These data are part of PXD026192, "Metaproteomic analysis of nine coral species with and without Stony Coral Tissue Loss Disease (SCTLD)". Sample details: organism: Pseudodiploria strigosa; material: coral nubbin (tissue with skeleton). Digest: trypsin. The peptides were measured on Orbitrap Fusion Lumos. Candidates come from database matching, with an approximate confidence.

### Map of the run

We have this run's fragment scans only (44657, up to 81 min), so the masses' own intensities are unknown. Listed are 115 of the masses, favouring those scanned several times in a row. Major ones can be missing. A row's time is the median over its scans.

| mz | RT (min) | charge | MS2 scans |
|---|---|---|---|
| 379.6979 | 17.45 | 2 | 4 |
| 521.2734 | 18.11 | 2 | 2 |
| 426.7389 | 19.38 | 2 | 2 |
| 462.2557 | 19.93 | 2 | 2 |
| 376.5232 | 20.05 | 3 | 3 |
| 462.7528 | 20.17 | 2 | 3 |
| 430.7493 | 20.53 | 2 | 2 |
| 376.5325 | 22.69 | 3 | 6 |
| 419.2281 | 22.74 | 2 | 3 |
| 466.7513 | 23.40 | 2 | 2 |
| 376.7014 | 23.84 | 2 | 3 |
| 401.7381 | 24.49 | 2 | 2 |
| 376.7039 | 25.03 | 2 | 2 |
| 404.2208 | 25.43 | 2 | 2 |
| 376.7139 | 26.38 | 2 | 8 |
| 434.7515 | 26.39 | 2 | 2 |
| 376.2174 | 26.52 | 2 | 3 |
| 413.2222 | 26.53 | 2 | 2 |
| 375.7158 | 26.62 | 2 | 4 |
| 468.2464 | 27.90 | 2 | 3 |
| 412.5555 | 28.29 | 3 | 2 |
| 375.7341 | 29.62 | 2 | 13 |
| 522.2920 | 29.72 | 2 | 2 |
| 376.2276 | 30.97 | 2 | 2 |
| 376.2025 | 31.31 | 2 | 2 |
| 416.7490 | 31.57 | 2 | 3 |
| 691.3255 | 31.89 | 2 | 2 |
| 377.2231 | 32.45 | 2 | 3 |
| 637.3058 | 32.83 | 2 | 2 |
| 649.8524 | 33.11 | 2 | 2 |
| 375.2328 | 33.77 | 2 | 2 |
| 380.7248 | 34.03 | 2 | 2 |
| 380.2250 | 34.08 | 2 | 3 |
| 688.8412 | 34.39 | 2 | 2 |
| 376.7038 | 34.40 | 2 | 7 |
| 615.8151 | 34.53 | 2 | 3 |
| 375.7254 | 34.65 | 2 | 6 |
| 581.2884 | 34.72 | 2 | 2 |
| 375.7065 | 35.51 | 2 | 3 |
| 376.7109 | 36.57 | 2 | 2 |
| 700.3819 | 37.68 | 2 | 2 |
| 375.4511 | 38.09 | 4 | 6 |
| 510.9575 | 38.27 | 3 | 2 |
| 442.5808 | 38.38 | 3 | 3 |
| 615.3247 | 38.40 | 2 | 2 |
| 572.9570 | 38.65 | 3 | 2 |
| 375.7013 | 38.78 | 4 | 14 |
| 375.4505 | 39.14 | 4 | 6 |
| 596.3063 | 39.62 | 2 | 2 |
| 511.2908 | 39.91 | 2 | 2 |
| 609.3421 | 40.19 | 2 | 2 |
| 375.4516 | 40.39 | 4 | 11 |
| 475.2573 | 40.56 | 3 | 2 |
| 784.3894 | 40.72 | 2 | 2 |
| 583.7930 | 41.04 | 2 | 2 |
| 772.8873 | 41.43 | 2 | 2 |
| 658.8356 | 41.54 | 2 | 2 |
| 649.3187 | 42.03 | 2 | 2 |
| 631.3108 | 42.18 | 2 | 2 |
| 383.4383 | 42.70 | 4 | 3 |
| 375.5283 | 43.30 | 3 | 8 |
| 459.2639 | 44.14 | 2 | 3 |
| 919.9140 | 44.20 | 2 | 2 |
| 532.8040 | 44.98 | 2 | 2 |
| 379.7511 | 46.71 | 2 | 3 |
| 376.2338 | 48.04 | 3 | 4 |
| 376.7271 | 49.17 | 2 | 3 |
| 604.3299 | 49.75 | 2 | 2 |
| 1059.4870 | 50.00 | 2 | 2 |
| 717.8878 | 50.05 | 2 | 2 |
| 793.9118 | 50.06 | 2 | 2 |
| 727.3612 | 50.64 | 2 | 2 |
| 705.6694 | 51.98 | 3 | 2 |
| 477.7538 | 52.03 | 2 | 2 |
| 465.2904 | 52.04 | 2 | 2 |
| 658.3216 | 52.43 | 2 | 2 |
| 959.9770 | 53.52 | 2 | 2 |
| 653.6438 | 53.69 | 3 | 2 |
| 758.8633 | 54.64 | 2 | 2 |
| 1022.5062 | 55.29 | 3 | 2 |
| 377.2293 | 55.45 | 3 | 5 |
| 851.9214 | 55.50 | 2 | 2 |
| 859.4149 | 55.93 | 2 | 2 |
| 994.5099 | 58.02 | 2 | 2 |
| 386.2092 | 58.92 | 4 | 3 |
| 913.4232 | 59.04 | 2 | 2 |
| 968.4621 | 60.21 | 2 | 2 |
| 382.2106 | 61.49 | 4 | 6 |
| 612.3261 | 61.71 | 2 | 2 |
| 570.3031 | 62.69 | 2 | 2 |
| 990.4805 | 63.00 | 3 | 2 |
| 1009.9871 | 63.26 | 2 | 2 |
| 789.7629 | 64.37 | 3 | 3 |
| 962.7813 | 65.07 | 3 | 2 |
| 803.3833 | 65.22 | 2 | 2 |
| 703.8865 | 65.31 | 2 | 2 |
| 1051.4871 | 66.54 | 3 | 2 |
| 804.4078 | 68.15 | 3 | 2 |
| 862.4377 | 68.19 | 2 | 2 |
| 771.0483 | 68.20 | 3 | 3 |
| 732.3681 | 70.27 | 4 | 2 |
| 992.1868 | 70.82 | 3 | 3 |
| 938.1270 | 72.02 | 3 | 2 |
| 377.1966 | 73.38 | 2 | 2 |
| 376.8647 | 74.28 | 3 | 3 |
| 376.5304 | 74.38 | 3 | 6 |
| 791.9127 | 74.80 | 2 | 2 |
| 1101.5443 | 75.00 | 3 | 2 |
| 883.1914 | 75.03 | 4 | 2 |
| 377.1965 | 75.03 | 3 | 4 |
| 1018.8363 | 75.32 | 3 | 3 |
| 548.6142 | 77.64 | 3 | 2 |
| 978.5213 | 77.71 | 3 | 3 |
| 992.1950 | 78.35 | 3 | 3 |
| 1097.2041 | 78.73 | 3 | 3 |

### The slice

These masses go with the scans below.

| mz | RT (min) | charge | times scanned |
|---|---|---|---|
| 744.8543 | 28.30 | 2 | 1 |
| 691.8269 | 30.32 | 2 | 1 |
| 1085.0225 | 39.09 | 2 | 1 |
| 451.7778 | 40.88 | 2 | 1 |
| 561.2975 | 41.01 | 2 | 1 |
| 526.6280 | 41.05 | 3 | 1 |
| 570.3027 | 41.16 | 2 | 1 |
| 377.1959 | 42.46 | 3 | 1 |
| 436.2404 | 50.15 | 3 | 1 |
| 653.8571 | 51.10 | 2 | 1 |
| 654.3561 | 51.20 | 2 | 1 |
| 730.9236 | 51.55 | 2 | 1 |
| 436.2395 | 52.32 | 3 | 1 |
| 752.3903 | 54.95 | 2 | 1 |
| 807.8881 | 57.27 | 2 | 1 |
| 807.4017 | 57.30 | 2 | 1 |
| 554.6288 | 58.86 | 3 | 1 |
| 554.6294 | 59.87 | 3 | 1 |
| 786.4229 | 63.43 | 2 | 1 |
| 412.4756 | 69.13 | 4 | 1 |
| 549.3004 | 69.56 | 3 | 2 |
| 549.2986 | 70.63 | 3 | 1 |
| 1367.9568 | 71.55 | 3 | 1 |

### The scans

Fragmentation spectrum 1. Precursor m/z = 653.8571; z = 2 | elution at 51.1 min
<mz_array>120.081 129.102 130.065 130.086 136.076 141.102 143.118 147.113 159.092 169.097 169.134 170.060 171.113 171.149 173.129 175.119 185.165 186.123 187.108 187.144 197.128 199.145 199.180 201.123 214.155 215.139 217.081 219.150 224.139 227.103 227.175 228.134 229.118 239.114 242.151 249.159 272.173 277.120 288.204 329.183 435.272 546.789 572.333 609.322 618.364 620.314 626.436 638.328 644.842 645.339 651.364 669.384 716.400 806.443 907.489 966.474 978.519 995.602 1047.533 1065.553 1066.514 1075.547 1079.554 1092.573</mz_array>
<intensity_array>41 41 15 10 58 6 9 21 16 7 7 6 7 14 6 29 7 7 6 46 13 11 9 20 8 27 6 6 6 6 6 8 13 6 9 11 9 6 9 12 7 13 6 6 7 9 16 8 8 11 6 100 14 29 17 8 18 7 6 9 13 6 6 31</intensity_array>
Peak identities: imm. F (120.081), y1 (175.119), a2 (187.144), b2-H2O (197.128), b2 (215.139), internal LN (228.134), internal TH (239.114), y2 (288.204), b3 (329.183), y3 (435.272), y9++ (546.789), y4 (572.333), b6-H2O (620.314), b6 (638.328), prec-NH3++ (645.339), y5 (669.384), y6 (806.443), y7 (907.489), y9-NH3 (1075.547), y9 (1092.573)
Matches:
* TLNATHPHFIR [almost certain, 99%]

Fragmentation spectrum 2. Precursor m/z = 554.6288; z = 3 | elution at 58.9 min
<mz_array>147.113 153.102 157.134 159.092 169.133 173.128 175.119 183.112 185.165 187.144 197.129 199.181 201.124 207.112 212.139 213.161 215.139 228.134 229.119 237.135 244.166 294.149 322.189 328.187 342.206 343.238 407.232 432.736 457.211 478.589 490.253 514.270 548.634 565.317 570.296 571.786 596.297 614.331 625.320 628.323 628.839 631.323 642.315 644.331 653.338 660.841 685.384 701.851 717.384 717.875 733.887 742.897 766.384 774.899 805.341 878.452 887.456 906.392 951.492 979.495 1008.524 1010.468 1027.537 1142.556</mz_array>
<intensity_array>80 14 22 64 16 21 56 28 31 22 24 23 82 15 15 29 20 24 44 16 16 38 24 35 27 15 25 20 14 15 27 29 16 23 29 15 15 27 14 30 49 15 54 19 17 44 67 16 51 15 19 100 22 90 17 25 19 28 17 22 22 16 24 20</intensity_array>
Peak identities: y1 (147.113), a2 (201.124), b2 (229.119), y2 (294.149), b3 (342.206), y3 (407.232), y12+++ (478.589), y4 (570.296), y10++ (625.320), b11++ (628.323), y11-CH4SO++ (628.839), y11++ (660.841), y12-CH4SO++ (685.384), y12++ (717.384), y13-CH4SO++ (742.897), y13-NH3++ (766.384), y13++ (774.899)
Matches:
* LDLAGRDLTHYLM[+15.9949]K [almost certain, 99%]

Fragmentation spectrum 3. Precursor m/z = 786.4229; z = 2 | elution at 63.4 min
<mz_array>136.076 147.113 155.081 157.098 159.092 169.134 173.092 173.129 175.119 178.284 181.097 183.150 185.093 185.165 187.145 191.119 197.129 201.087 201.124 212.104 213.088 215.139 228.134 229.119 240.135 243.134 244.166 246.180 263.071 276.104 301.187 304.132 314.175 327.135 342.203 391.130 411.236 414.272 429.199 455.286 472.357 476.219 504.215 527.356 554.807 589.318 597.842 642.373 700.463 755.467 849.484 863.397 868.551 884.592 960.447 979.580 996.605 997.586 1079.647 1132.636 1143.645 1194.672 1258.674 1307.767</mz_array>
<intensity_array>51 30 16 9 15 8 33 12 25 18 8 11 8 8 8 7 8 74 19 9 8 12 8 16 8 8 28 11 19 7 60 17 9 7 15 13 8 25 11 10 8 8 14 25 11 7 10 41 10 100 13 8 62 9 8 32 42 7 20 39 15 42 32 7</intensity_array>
Peak identities: y1 (147.113), y2 (244.166), y3 (301.187), internal ILD (342.203), y4 (414.272), internal ILDL (455.286), y5 (527.356), y7 (755.467), y8 (868.551), y9-NH3 (979.580), y9 (996.605)
Matches:
* SEIDMQILDLLGPK [almost certain, 98%]

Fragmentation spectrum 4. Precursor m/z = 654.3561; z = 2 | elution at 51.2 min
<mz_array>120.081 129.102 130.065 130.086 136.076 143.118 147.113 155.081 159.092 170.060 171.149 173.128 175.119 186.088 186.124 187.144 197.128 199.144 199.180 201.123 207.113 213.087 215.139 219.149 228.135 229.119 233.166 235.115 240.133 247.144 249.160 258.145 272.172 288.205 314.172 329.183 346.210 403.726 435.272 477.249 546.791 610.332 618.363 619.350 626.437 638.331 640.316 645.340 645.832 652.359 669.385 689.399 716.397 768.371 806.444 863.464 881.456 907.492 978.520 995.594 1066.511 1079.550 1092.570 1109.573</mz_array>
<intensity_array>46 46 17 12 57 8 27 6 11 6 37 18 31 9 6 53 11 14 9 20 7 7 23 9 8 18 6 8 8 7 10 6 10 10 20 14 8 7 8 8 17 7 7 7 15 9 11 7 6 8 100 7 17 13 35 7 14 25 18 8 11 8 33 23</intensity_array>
Peak identities: imm. F (120.081), y1 (175.119), internal NA (186.088), a2 (187.144), b2-H2O (197.128), b2 (215.139), internal LN (228.135), y2 (288.205), b3 (329.183), y6++ (403.726), y3 (435.272), y9++ (546.791), a6 (610.332), b6 (638.331), prec-NH3++ (645.340), y5-NH3 (652.359), y5 (669.385), y6 (806.444), y7 (907.492), y8 (978.520), y9 (1092.570)
Matches:
* TLNATHPHFIR selected as M+1 [almost certain, 99%]

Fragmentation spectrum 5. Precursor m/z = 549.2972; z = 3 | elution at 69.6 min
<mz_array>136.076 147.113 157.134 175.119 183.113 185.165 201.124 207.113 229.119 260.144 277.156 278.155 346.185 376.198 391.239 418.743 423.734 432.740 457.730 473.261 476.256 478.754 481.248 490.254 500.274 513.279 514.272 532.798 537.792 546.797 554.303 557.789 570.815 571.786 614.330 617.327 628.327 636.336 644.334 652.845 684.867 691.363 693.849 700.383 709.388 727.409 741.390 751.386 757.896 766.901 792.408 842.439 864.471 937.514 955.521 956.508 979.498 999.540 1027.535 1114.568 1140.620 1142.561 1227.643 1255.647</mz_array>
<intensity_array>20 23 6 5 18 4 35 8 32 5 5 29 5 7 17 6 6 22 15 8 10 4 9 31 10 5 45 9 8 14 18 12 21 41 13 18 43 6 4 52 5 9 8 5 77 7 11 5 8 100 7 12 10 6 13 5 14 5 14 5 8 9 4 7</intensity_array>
Compared with scan 2, the neutral mass is about 15.99 Da lighter. The peaks in common include scan 2's b2, b11++ and y1. Moved by the same mass, divided by the ion's charge: scan 2's y2 to 278.155, y3 to 391.239, y4 to 554.303, y10++ to 617.327, y11++ to 652.845.
Peak identities: imm. Y (136.076), y1 (147.113), a2 (201.124), b2 (229.119), y2-H2O (260.144), internal YL (277.156), y2 (278.155), y5++ (346.185), y3 (391.239), y12+++ (473.261), b10-H2O++ (537.792), b10++ (546.797), y4 (554.303), y10++ (617.327), b11++ (628.327), y11-NH3++ (644.334), y11++ (652.845), b12++ (684.867), y5 (691.363), y12-H2O++ (700.383), y12++ (709.388), b7 (741.390), y13-H2O++ (757.896), y13++ (766.901), y6 (792.408), b9-H2O (937.514), b9 (955.521), b11 (1255.647)
Matches:
* LDLAGRDLTHYLMK [almost certain, 99%]

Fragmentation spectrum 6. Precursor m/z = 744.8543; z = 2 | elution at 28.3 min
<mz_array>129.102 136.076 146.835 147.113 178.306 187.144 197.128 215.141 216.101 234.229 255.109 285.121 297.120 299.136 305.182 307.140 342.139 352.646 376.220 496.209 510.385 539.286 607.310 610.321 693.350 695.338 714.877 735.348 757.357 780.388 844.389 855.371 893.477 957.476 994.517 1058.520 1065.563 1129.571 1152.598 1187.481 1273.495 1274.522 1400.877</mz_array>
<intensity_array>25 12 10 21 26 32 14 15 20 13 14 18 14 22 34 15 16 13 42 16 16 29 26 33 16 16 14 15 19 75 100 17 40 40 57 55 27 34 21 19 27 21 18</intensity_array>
Peak identities: y1-H2O (129.102), imm. Y (136.076), y1 (147.113), internal TL-CO (187.144), internal TL-H2O (197.128), internal TL (215.141), b3 (216.101), b4-H2O (255.109), y3 (305.182), b5-H2O (342.139), y4 (376.220), y5 (539.286), y6 (610.321), y7 (757.357), y8-CH4SO (780.388), y8 (844.389), y9-CH4SO (893.477), y9 (957.476), y10-CH4SO (994.517), y10 (1058.520), y11-CH4SO (1065.563), y11 (1129.571), y12-CH4SO (1152.598)
Matches:
* AGSGSATLSM[+15.9949]AYAGTK [almost certain, 99%]

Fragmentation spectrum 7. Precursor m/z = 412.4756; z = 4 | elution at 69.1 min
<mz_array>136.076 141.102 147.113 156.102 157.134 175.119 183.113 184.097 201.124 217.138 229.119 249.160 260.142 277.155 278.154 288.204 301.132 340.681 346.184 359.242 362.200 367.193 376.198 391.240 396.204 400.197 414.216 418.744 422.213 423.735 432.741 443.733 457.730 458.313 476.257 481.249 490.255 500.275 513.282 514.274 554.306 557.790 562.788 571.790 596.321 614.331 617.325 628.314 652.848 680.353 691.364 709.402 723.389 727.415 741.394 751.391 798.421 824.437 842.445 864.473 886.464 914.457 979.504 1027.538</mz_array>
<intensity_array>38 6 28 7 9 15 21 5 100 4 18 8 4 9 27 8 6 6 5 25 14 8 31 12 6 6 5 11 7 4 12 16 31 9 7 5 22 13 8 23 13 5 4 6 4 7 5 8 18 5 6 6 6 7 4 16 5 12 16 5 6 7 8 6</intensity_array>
Peak identities: imm. Y (136.076), y1 (147.113), a2 (201.124), b2 (229.119), y2-H2O (260.142), y2 (278.154), y5++ (346.184), y3 (391.240), internal AGRD (400.197), internal HYL (414.216), y4 (554.306), y10++ (617.325), y11++ (652.848), y5 (691.364), b7-H2O (723.389), b7 (741.394)
Matches:
* LDLAGRDLTHYLMK selected as M+1 [almost certain, 99%]

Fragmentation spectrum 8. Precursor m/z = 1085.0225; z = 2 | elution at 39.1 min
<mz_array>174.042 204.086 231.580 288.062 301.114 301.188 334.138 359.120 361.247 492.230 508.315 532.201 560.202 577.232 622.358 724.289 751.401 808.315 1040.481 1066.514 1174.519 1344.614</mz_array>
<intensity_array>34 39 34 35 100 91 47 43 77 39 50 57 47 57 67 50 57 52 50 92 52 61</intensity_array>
Peak identities: nothing assigned
Matches: unassigned

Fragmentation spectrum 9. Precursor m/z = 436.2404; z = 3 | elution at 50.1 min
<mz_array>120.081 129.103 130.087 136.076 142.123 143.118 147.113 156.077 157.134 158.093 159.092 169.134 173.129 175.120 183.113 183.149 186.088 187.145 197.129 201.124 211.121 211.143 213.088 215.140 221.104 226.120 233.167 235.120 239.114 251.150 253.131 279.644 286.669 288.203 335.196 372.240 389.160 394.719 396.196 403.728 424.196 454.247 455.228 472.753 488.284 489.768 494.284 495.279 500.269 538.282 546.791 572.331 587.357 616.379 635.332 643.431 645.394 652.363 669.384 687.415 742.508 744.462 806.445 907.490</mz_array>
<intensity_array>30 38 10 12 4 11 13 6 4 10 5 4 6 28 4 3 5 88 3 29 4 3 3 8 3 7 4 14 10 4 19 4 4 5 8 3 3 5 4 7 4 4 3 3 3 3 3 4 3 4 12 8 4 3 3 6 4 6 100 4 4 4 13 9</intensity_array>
The same neutral mass as scan 1, in a different charge state. Recurring here: that scan's b2, y1, y2, y4, y5, y6, y7 and y9++.
Peak identities: imm. F (120.081), y1-NH3 (158.093), y1 (175.120), internal NA (186.088), a2 (187.145), b2-H2O (197.129), internal TH-CO (211.121), b2 (215.140), internal TH-H2O (221.104), internal HP (235.120), internal TH (239.114), y4++ (286.669), y2 (288.203), y5++ (335.196), y6++ (403.728), internal NATH (424.196), y7++ (454.247), y8++ (489.768), y9++ (546.791), y4 (572.331), y5-NH3 (652.363), y5 (669.384), y6 (806.445), y7 (907.490)
Matches:
* TLNATHPHFIR [almost certain, 99%]

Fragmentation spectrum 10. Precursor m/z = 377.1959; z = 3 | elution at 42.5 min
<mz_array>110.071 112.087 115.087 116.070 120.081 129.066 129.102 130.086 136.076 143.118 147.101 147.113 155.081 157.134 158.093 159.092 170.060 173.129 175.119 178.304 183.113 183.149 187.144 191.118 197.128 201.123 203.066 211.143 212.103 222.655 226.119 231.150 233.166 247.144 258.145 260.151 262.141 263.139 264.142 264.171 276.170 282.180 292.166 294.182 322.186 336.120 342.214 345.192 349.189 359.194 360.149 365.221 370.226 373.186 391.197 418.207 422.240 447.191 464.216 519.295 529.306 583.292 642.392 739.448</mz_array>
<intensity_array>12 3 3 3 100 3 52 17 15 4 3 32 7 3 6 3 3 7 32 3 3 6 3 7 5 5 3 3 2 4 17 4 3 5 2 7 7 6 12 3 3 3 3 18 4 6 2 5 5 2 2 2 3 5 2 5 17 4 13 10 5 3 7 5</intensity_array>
Peak identities: imm. F (120.081), internal GA (129.066), y1-H2O (129.102), y1-NH3 (130.086), imm. Y (136.076), y1 (147.113), internal PG (155.081), y3++ (183.113), internal PGA (226.119), y5++ (260.151), a2 (264.171), y2-H2O (276.170), b2 (292.166), y2 (294.182), internal YGD (336.120), b3 (349.189), y3 (365.221), internal FPGA (373.186), y7++ (391.197), y4 (422.240), b4-NH3 (447.191), b4 (464.216), y5 (519.295)
Matches:
* KYGDFPGAFK [almost certain, 99%]

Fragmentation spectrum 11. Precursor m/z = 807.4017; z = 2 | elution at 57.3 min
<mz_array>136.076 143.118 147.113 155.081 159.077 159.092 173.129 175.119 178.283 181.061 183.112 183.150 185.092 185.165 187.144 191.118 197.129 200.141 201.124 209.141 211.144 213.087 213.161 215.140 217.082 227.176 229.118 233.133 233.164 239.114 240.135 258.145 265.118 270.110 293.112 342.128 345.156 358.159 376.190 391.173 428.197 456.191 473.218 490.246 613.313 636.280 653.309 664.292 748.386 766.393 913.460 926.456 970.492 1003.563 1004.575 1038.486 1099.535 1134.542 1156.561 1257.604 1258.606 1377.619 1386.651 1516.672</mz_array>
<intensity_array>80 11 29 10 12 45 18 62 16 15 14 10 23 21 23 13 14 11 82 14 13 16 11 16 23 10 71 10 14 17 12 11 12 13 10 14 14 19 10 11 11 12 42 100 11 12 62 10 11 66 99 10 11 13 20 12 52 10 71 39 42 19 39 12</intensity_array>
Peak identities: imm. Y (136.076), internal TG (159.077), imm. W (159.092), y1 (175.119), internal PS (185.092), a2 (200.141), internal TGW (345.156), y4-NH3 (473.218), y4 (490.246), y5-NH3 (636.280), y5 (653.309), y6-H2O (748.386), y6 (766.393), y7 (913.460), y8 (1099.535), y9 (1156.561), y10 (1257.604), y10 isotope (1258.606), y11 (1386.651)
Matches:
* VQETGWFLYPSMR [highly likely, 90%]

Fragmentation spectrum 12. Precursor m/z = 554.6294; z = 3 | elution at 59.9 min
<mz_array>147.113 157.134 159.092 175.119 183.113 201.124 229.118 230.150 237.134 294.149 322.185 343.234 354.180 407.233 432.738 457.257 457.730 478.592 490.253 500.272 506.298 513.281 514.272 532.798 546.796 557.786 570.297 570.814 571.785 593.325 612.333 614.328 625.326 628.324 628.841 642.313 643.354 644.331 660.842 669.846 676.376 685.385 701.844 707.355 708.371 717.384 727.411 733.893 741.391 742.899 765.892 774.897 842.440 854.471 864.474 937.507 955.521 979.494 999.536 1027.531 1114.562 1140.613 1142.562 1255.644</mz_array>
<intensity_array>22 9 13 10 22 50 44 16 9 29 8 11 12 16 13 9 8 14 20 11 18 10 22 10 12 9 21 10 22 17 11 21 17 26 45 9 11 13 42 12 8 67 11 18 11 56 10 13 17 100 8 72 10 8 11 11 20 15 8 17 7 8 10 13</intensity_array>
The same precursor as scan 2. Recurring here: scan 2's y2, y3, y4, y10++, y11++, y12++, y12+++ and y13++.
Peak identities: y1 (147.113), a2 (201.124), b2 (229.118), y2-CH4SO (230.150), y2 (294.149), y5-CH4SO++ (322.185), y3-CH4SO (343.234), y5++ (354.180), y3 (407.233), y12+++ (478.592), y4-CH4SO (506.298), b10++ (546.796), y4 (570.297), y10-CH4SO++ (593.325), y10++ (625.326), b11++ (628.324), y11-CH4SO++ (628.841), y5-CH4SO (643.354), y11++ (660.842), y12-CH4SO++ (685.385), y5 (707.355), y12-H2O++ (708.371), y12++ (717.384), b7 (741.391), y13-CH4SO++ (742.899), y13-H2O++ (765.892), y13++ (774.897), b8 (854.471), b9-H2O (937.507), b9 (955.521), b11 (1255.644)
Matches:
* LDLAGRDLTHYLM[+15.9949]K [almost certain, 99%]

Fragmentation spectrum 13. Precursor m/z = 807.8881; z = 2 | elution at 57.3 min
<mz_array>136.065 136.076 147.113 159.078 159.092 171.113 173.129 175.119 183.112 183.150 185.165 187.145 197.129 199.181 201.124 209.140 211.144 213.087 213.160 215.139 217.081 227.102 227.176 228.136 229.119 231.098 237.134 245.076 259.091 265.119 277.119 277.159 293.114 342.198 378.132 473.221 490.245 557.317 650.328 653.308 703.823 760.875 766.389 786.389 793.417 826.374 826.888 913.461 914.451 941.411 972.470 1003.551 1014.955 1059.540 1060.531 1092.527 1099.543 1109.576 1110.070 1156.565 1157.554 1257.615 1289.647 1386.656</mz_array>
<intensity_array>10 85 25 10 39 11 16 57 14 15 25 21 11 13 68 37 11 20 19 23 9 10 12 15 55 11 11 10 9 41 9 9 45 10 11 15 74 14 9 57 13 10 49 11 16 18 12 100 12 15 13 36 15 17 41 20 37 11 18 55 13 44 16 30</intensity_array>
Against scan 11, this peptide measures about 0.97 Da heavier. The peaks in common include scan 11's y4, y5, y6, y7, y8, y9, y10 and y11.
Peak identities: imm. Y (136.076), internal TG (159.078), imm. W (159.092), y1 (175.119), a2 (201.124), internal ET-H2O (213.087), b2 (229.119), internal ET (231.098), internal Q[+0.9840]E (259.091), y4-NH3 (473.221), y4 (490.245), y5 (653.308), y6 (766.389), y7 (913.461), y8 (1099.543), y9 (1156.565), y10 (1257.615), y11 (1386.656)
Matches:
* VQ[+0.9840]ETGWFLYPSMR [highly likely, 90%]

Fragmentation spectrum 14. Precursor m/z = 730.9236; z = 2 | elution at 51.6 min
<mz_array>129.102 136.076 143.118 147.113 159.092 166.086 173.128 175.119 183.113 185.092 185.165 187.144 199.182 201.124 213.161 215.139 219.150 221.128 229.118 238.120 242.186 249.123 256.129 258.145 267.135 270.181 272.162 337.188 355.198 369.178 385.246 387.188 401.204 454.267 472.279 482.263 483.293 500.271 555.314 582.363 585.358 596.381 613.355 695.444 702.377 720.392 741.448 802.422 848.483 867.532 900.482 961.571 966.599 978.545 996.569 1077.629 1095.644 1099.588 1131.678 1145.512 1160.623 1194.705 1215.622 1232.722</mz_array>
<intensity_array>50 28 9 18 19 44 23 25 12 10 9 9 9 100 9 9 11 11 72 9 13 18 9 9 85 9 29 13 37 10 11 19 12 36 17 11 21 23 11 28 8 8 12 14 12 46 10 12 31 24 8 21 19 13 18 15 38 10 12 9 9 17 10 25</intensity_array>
Peak identities: y1 (166.086), a2 (201.124), b2 (229.118), internal PGT-H2O (238.120), internal LK (242.186), y2-H2O (249.123), internal PGT (256.129), internal GTV (258.145), y2 (267.135), internal TGI (272.162), internal PGTV (355.198), b4-H2O (369.178), internal TGIL (385.246), b4 (387.188), internal ETGI (401.204), internal PGTVV (454.267), y9-H2O++ (472.279), b5-H2O (482.263), b5 (500.271), internal PGTVVT (555.314), a6 (585.358), b6 (613.355), y7-H2O (702.377), y7 (720.392), b7 (741.448), y8 (848.483), y9 (961.571), b10 (996.569), b11-H2O (1077.629), b11 (1095.644), y11 (1131.678), b12 (1194.705), y12 (1232.722)
Matches:
* VETGILKPGTVVTF [almost certain, 99%]

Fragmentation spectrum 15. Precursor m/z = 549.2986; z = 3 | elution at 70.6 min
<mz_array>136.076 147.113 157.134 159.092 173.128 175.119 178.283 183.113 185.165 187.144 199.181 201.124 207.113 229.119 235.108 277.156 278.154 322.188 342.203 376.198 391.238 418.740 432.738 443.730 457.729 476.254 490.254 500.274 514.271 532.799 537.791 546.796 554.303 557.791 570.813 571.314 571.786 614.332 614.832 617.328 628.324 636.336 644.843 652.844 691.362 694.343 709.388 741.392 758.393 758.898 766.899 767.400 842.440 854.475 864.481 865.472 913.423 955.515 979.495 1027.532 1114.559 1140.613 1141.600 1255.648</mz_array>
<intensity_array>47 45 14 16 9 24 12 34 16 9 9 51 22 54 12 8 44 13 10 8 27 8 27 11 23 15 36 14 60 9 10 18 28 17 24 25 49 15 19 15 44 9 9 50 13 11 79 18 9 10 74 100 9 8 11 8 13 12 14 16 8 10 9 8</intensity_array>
The same precursor as scan 5. Recurring here: scan 5's y2, y3, y4, y5, y10++, y11++, y12++ and y13++.
Peak identities: imm. Y (136.076), y1 (147.113), a2 (201.124), b2 (229.119), internal YL (277.156), y2 (278.154), b3 (342.203), y3 (391.238), b8-H2O++ (418.740), b10-H2O++ (537.791), b10++ (546.796), y4 (554.303), y10++ (617.328), b11++ (628.324), y11++ (652.844), y5 (691.362), y12++ (709.388), b7 (741.392), y13-NH3++ (758.393), y13-NH3++ isotope (758.898), y13++ (766.899), y13++ isotope (767.400), b8 (854.475), b9 (955.515), b11 (1255.648)
Matches:
* LDLAGRDLTHYLMK [almost certain, 99%]

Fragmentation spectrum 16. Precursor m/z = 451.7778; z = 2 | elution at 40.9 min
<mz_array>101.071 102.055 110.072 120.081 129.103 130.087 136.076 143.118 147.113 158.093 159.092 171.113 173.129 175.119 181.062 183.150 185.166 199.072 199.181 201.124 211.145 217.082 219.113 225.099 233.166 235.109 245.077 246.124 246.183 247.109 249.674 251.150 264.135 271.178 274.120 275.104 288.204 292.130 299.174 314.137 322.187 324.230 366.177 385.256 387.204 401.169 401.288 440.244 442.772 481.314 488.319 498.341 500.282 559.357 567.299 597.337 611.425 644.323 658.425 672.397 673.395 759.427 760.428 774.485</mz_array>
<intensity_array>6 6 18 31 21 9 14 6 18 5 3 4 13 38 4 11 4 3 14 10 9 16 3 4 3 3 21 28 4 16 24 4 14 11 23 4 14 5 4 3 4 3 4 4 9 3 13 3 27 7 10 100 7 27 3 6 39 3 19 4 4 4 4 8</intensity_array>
Peak identities: a1 (101.071), imm. Y (136.076), y1-NH3 (158.093), y1 (175.119), internal LP-CO (183.150), internal LP (211.145), y4++ (249.674), a2 (264.135), y2-NH3 (271.178), b2-H2O (274.120), b2-NH3 (275.104), y2 (288.204), b2 (292.130), internal LPI (324.230), b3-H2O (387.204), y3 (401.288), prec-H2O++ (442.772), y4-NH3 (481.314), y4 (498.341), b5-H2O (597.337), y5 (611.425), y6 (774.485)
Matches:
* QYLPIIR [almost certain, 99%]

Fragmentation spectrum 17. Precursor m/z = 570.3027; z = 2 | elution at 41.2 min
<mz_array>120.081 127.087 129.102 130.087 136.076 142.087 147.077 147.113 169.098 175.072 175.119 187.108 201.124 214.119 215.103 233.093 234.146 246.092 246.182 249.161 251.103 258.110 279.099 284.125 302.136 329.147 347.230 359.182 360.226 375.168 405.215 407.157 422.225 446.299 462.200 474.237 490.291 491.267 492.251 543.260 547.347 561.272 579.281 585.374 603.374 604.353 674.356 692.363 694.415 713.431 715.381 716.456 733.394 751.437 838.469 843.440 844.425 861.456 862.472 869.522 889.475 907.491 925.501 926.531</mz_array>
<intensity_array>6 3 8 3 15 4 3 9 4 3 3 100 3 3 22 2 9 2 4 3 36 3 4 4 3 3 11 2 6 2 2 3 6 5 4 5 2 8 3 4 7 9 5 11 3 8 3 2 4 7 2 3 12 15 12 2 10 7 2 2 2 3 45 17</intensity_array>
Peak identities: imm. F (120.081), y1-H2O (129.102), y1-NH3 (130.087), internal SS-CO (147.077), y1 (147.113), internal SS (175.072), a2 (187.108), internal TV (201.124), b2 (215.103), y2 (234.146), b3-H2O (284.125), b3 (302.136), y3 (347.230), internal GFTV (405.215), y4 (446.299), y5 (547.347), y6 (694.415), y7 (751.437), y8 (838.469), y9-H2O (907.491), y9 (925.501)
Matches:
* DVSSGFTVISK [almost certain, 99%]
Likely interfering peptide: DYQELMNVK [z=2] - y2 (246.182), b2 (279.099), y3 (360.226), b3 (407.157), y4 (491.267), y5 (604.353), y6 (733.394), y7 (861.456)

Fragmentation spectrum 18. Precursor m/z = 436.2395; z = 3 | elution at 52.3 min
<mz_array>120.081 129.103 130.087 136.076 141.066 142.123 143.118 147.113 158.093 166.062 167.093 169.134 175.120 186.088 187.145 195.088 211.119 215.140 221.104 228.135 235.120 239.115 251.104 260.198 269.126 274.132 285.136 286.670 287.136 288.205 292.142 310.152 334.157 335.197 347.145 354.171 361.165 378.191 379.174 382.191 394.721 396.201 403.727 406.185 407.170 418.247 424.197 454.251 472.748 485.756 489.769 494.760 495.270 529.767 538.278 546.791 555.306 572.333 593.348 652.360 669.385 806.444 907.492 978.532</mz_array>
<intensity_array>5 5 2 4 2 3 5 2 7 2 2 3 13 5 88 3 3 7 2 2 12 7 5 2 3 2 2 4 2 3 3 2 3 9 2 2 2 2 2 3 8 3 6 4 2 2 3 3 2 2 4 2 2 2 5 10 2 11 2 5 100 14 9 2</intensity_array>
The same precursor as scan 9, but 2 min later. Shared peaks include that scan's y5, y5++, y6, y6++, y7, y7++, y8++ and y9++.
Peak identities: imm. F (120.081), y1-NH3 (158.093), y1 (175.120), internal NA (186.088), a2 (187.145), internal TH-CO (211.119), b2 (215.140), internal TH-H2O (221.104), internal LN (228.135), internal HP (235.120), internal TH (239.115), internal NAT-H2O (269.126), internal HF (285.136), y4++ (286.670), internal NAT (287.136), y2 (288.205), internal ATH-H2O (292.142), internal ATH (310.152), y5++ (335.197), internal PHF (382.191), y6++ (403.727), y3-NH3 (418.247), internal NATH (424.197), y7++ (454.251), y8++ (489.769), internal PHFI (495.270), y9-NH3++ (538.278), y9++ (546.791), y4-NH3 (555.306), y4 (572.333), y5-NH3 (652.360), y5 (669.385), y6 (806.444), y7 (907.492), y8 (978.532)
Matches:
* TLNATHPHFIR [almost certain, 99%]

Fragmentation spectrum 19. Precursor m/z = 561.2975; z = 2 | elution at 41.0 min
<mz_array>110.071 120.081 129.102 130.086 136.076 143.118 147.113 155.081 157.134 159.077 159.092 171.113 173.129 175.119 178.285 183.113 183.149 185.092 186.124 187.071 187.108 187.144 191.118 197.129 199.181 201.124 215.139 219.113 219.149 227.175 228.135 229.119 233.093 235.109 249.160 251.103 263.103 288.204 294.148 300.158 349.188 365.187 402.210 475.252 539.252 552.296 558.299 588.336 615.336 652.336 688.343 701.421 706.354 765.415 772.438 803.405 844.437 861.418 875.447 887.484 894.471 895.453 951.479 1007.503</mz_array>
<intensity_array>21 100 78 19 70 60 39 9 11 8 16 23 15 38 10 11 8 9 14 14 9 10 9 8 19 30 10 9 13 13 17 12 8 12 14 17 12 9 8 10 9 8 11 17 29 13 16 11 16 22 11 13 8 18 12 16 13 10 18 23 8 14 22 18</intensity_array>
Peak identities: nothing assigned
Matches: unknown

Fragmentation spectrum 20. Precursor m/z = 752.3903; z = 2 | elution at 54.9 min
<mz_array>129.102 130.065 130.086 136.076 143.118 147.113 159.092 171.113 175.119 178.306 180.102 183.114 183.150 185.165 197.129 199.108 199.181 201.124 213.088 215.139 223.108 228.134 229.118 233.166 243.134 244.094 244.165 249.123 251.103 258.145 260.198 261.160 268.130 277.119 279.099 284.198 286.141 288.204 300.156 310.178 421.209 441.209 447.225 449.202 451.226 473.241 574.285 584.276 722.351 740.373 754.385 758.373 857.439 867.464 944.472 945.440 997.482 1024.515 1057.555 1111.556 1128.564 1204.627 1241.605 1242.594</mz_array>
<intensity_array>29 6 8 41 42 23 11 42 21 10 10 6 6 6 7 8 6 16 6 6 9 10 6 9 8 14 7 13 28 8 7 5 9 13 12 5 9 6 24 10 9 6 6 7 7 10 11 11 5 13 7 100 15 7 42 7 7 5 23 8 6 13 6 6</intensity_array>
Peak identities: y1-H2O (129.102), y1-NH3 (130.086), imm. Y (136.076), a2 (143.118), y1 (147.113), b2 (171.113), internal LS-H2O (183.114), internal VP (197.129), internal LS (201.124), internal LE-CO (215.139), internal FL-CO (233.166), internal LE (243.134), internal EF-CO (249.123), internal FL (261.160), internal PST-H2O (268.130), internal EF (277.119), internal PST (286.141), b3 (300.156), y2 (310.178), b4 (447.225), internal PSTY (449.202), y3 (473.241), y4 (574.285), y6 (758.373), y7 (857.439), y8 (944.472), y9 (1057.555), y10 (1204.627)
Matches:
* GLEFLSVPSTYYK [almost certain, 99%]

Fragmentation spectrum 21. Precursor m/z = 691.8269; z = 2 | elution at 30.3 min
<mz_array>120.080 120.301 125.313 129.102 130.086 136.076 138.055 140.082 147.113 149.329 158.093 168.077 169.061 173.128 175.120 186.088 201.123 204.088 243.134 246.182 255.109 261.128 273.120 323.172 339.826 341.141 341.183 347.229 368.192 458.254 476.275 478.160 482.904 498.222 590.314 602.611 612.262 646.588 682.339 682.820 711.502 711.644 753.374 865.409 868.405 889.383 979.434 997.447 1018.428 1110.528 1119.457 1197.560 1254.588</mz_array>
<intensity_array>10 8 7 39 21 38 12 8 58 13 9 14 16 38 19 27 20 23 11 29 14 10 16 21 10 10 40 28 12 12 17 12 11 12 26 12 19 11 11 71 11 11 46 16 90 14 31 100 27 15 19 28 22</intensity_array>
Peak identities: nothing assigned
Matches: no reliable match

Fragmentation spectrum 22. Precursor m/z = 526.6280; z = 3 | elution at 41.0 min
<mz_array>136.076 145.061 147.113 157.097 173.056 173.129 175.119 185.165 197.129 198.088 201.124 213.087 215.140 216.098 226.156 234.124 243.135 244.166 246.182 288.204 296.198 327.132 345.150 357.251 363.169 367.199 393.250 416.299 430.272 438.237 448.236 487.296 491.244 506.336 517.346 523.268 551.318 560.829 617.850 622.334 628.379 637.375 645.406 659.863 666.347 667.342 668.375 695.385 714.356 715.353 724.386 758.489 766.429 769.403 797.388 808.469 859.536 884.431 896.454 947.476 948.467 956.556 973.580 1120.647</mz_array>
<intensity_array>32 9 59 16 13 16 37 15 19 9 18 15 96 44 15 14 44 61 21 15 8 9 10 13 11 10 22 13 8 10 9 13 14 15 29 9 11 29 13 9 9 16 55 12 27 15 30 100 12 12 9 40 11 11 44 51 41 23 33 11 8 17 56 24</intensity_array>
Peak identities: y1 (175.119), a2 (215.140), b2 (243.135), y2 (288.204), internal TNF (363.169), y3 (416.299), y7++ (430.272), y8++ (487.296), y4 (517.346), y9++ (560.829), y10++ (617.850), y5-NH3 (628.379), y5 (645.406), y11-NH3++ (659.863), y11++ (668.375), y12-NH3++ (724.386), y6 (758.489), y7 (859.536), y8-NH3 (956.556), y8 (973.580), y9 (1120.647)
Matches:
* LETNFNTLQTKLR [almost certain, 99%]

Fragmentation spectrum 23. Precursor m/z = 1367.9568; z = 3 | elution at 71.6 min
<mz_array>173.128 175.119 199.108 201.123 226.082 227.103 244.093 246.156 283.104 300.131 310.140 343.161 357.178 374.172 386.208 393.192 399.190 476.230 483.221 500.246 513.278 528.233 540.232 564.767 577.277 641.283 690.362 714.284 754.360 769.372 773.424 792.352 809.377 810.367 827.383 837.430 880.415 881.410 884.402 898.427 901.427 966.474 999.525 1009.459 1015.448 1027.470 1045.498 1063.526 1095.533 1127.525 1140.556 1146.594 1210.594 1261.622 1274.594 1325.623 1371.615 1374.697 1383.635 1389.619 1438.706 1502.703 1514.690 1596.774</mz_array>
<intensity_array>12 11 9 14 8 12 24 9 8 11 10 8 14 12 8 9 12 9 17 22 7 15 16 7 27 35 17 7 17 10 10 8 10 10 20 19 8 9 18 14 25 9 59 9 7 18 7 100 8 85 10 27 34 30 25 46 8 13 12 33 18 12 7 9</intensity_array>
Peak identities: a2 (173.128), y1 (175.119), internal PT (199.108), b2 (201.123), internal PE (227.103), internal QD (244.093), y2 (246.156), internal GQN (300.131), internal NEV (343.161), internal LQD (357.178), internal FPE (374.172), b4 (386.208), y3 (393.192), internal PTEA (399.190), y4-CH4SO (476.230), b5-NH3 (483.221), b5 (500.246), internal PTEAE (528.233), y4 (540.232), y5-CH4SO (577.277), y6-CH4SO (690.362), y6 (754.360), b8-H2O (809.377), b8-NH3 (810.367), b8 (827.383), y7-CH4SO (837.430), b9-H2O (880.415), b9-NH3 (881.410), y7-NH3 (884.402), b9 (898.427), y7 (901.427), y8-CH4SO (966.474), y18++ (1009.459), b10 (1027.470), y9-CH4SO (1063.526), y9 (1127.525), b11 (1140.556), y10-CH4SO (1210.594), y10 (1274.594), y11-CH4SO (1325.623), y11-H2O (1371.615), b13 (1383.635), y11 (1389.619), y12-CH4SO (1438.706), y12 (1502.703), b14 (1514.690), y14-CH4SO (1596.774)
Matches:
* SLGQNPTEAELQDMINEVDADGNGTIDFPEFLTM[+15.9949]M[+15.9949]AR [almost certain, 99%]

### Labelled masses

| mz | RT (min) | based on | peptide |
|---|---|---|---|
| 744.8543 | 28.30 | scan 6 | AGSGSATLSM[+15.9949]AYAGTK |
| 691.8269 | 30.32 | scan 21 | unlabelled |
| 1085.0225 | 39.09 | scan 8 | unlabelled |
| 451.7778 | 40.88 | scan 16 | QYLPIIR |
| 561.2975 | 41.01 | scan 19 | unlabelled |
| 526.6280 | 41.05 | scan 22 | LETNFNTLQTKLR |
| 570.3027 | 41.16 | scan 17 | DVSSGFTVISK |
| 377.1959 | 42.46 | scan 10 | KYGDFPGAFK |
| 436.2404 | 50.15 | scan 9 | TLNATHPHFIR |
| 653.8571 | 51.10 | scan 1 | TLNATHPHFIR |
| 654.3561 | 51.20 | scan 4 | TLNATHPHFIR selected as M+1 |
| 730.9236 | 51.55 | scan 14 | VETGILKPGTVVTF |
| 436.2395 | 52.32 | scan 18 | TLNATHPHFIR |
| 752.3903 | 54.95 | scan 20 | GLEFLSVPSTYYK |
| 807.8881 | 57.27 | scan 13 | VQ[+0.9840]ETGWFLYPSMR |
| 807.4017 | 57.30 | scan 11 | VQETGWFLYPSMR |
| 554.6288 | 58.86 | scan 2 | LDLAGRDLTHYLM[+15.9949]K |
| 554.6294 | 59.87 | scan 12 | LDLAGRDLTHYLM[+15.9949]K |
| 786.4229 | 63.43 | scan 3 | SEIDMQILDLLGPK |
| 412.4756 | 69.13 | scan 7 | LDLAGRDLTHYLMK selected as M+1 |
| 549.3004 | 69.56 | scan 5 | LDLAGRDLTHYLMK |
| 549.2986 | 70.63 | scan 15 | LDLAGRDLTHYLMK |
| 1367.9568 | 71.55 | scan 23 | SLGQNPTEAELQDMINEVDADGNGTIDFPEFLTM[+15.9949]M[+15.9949]AR |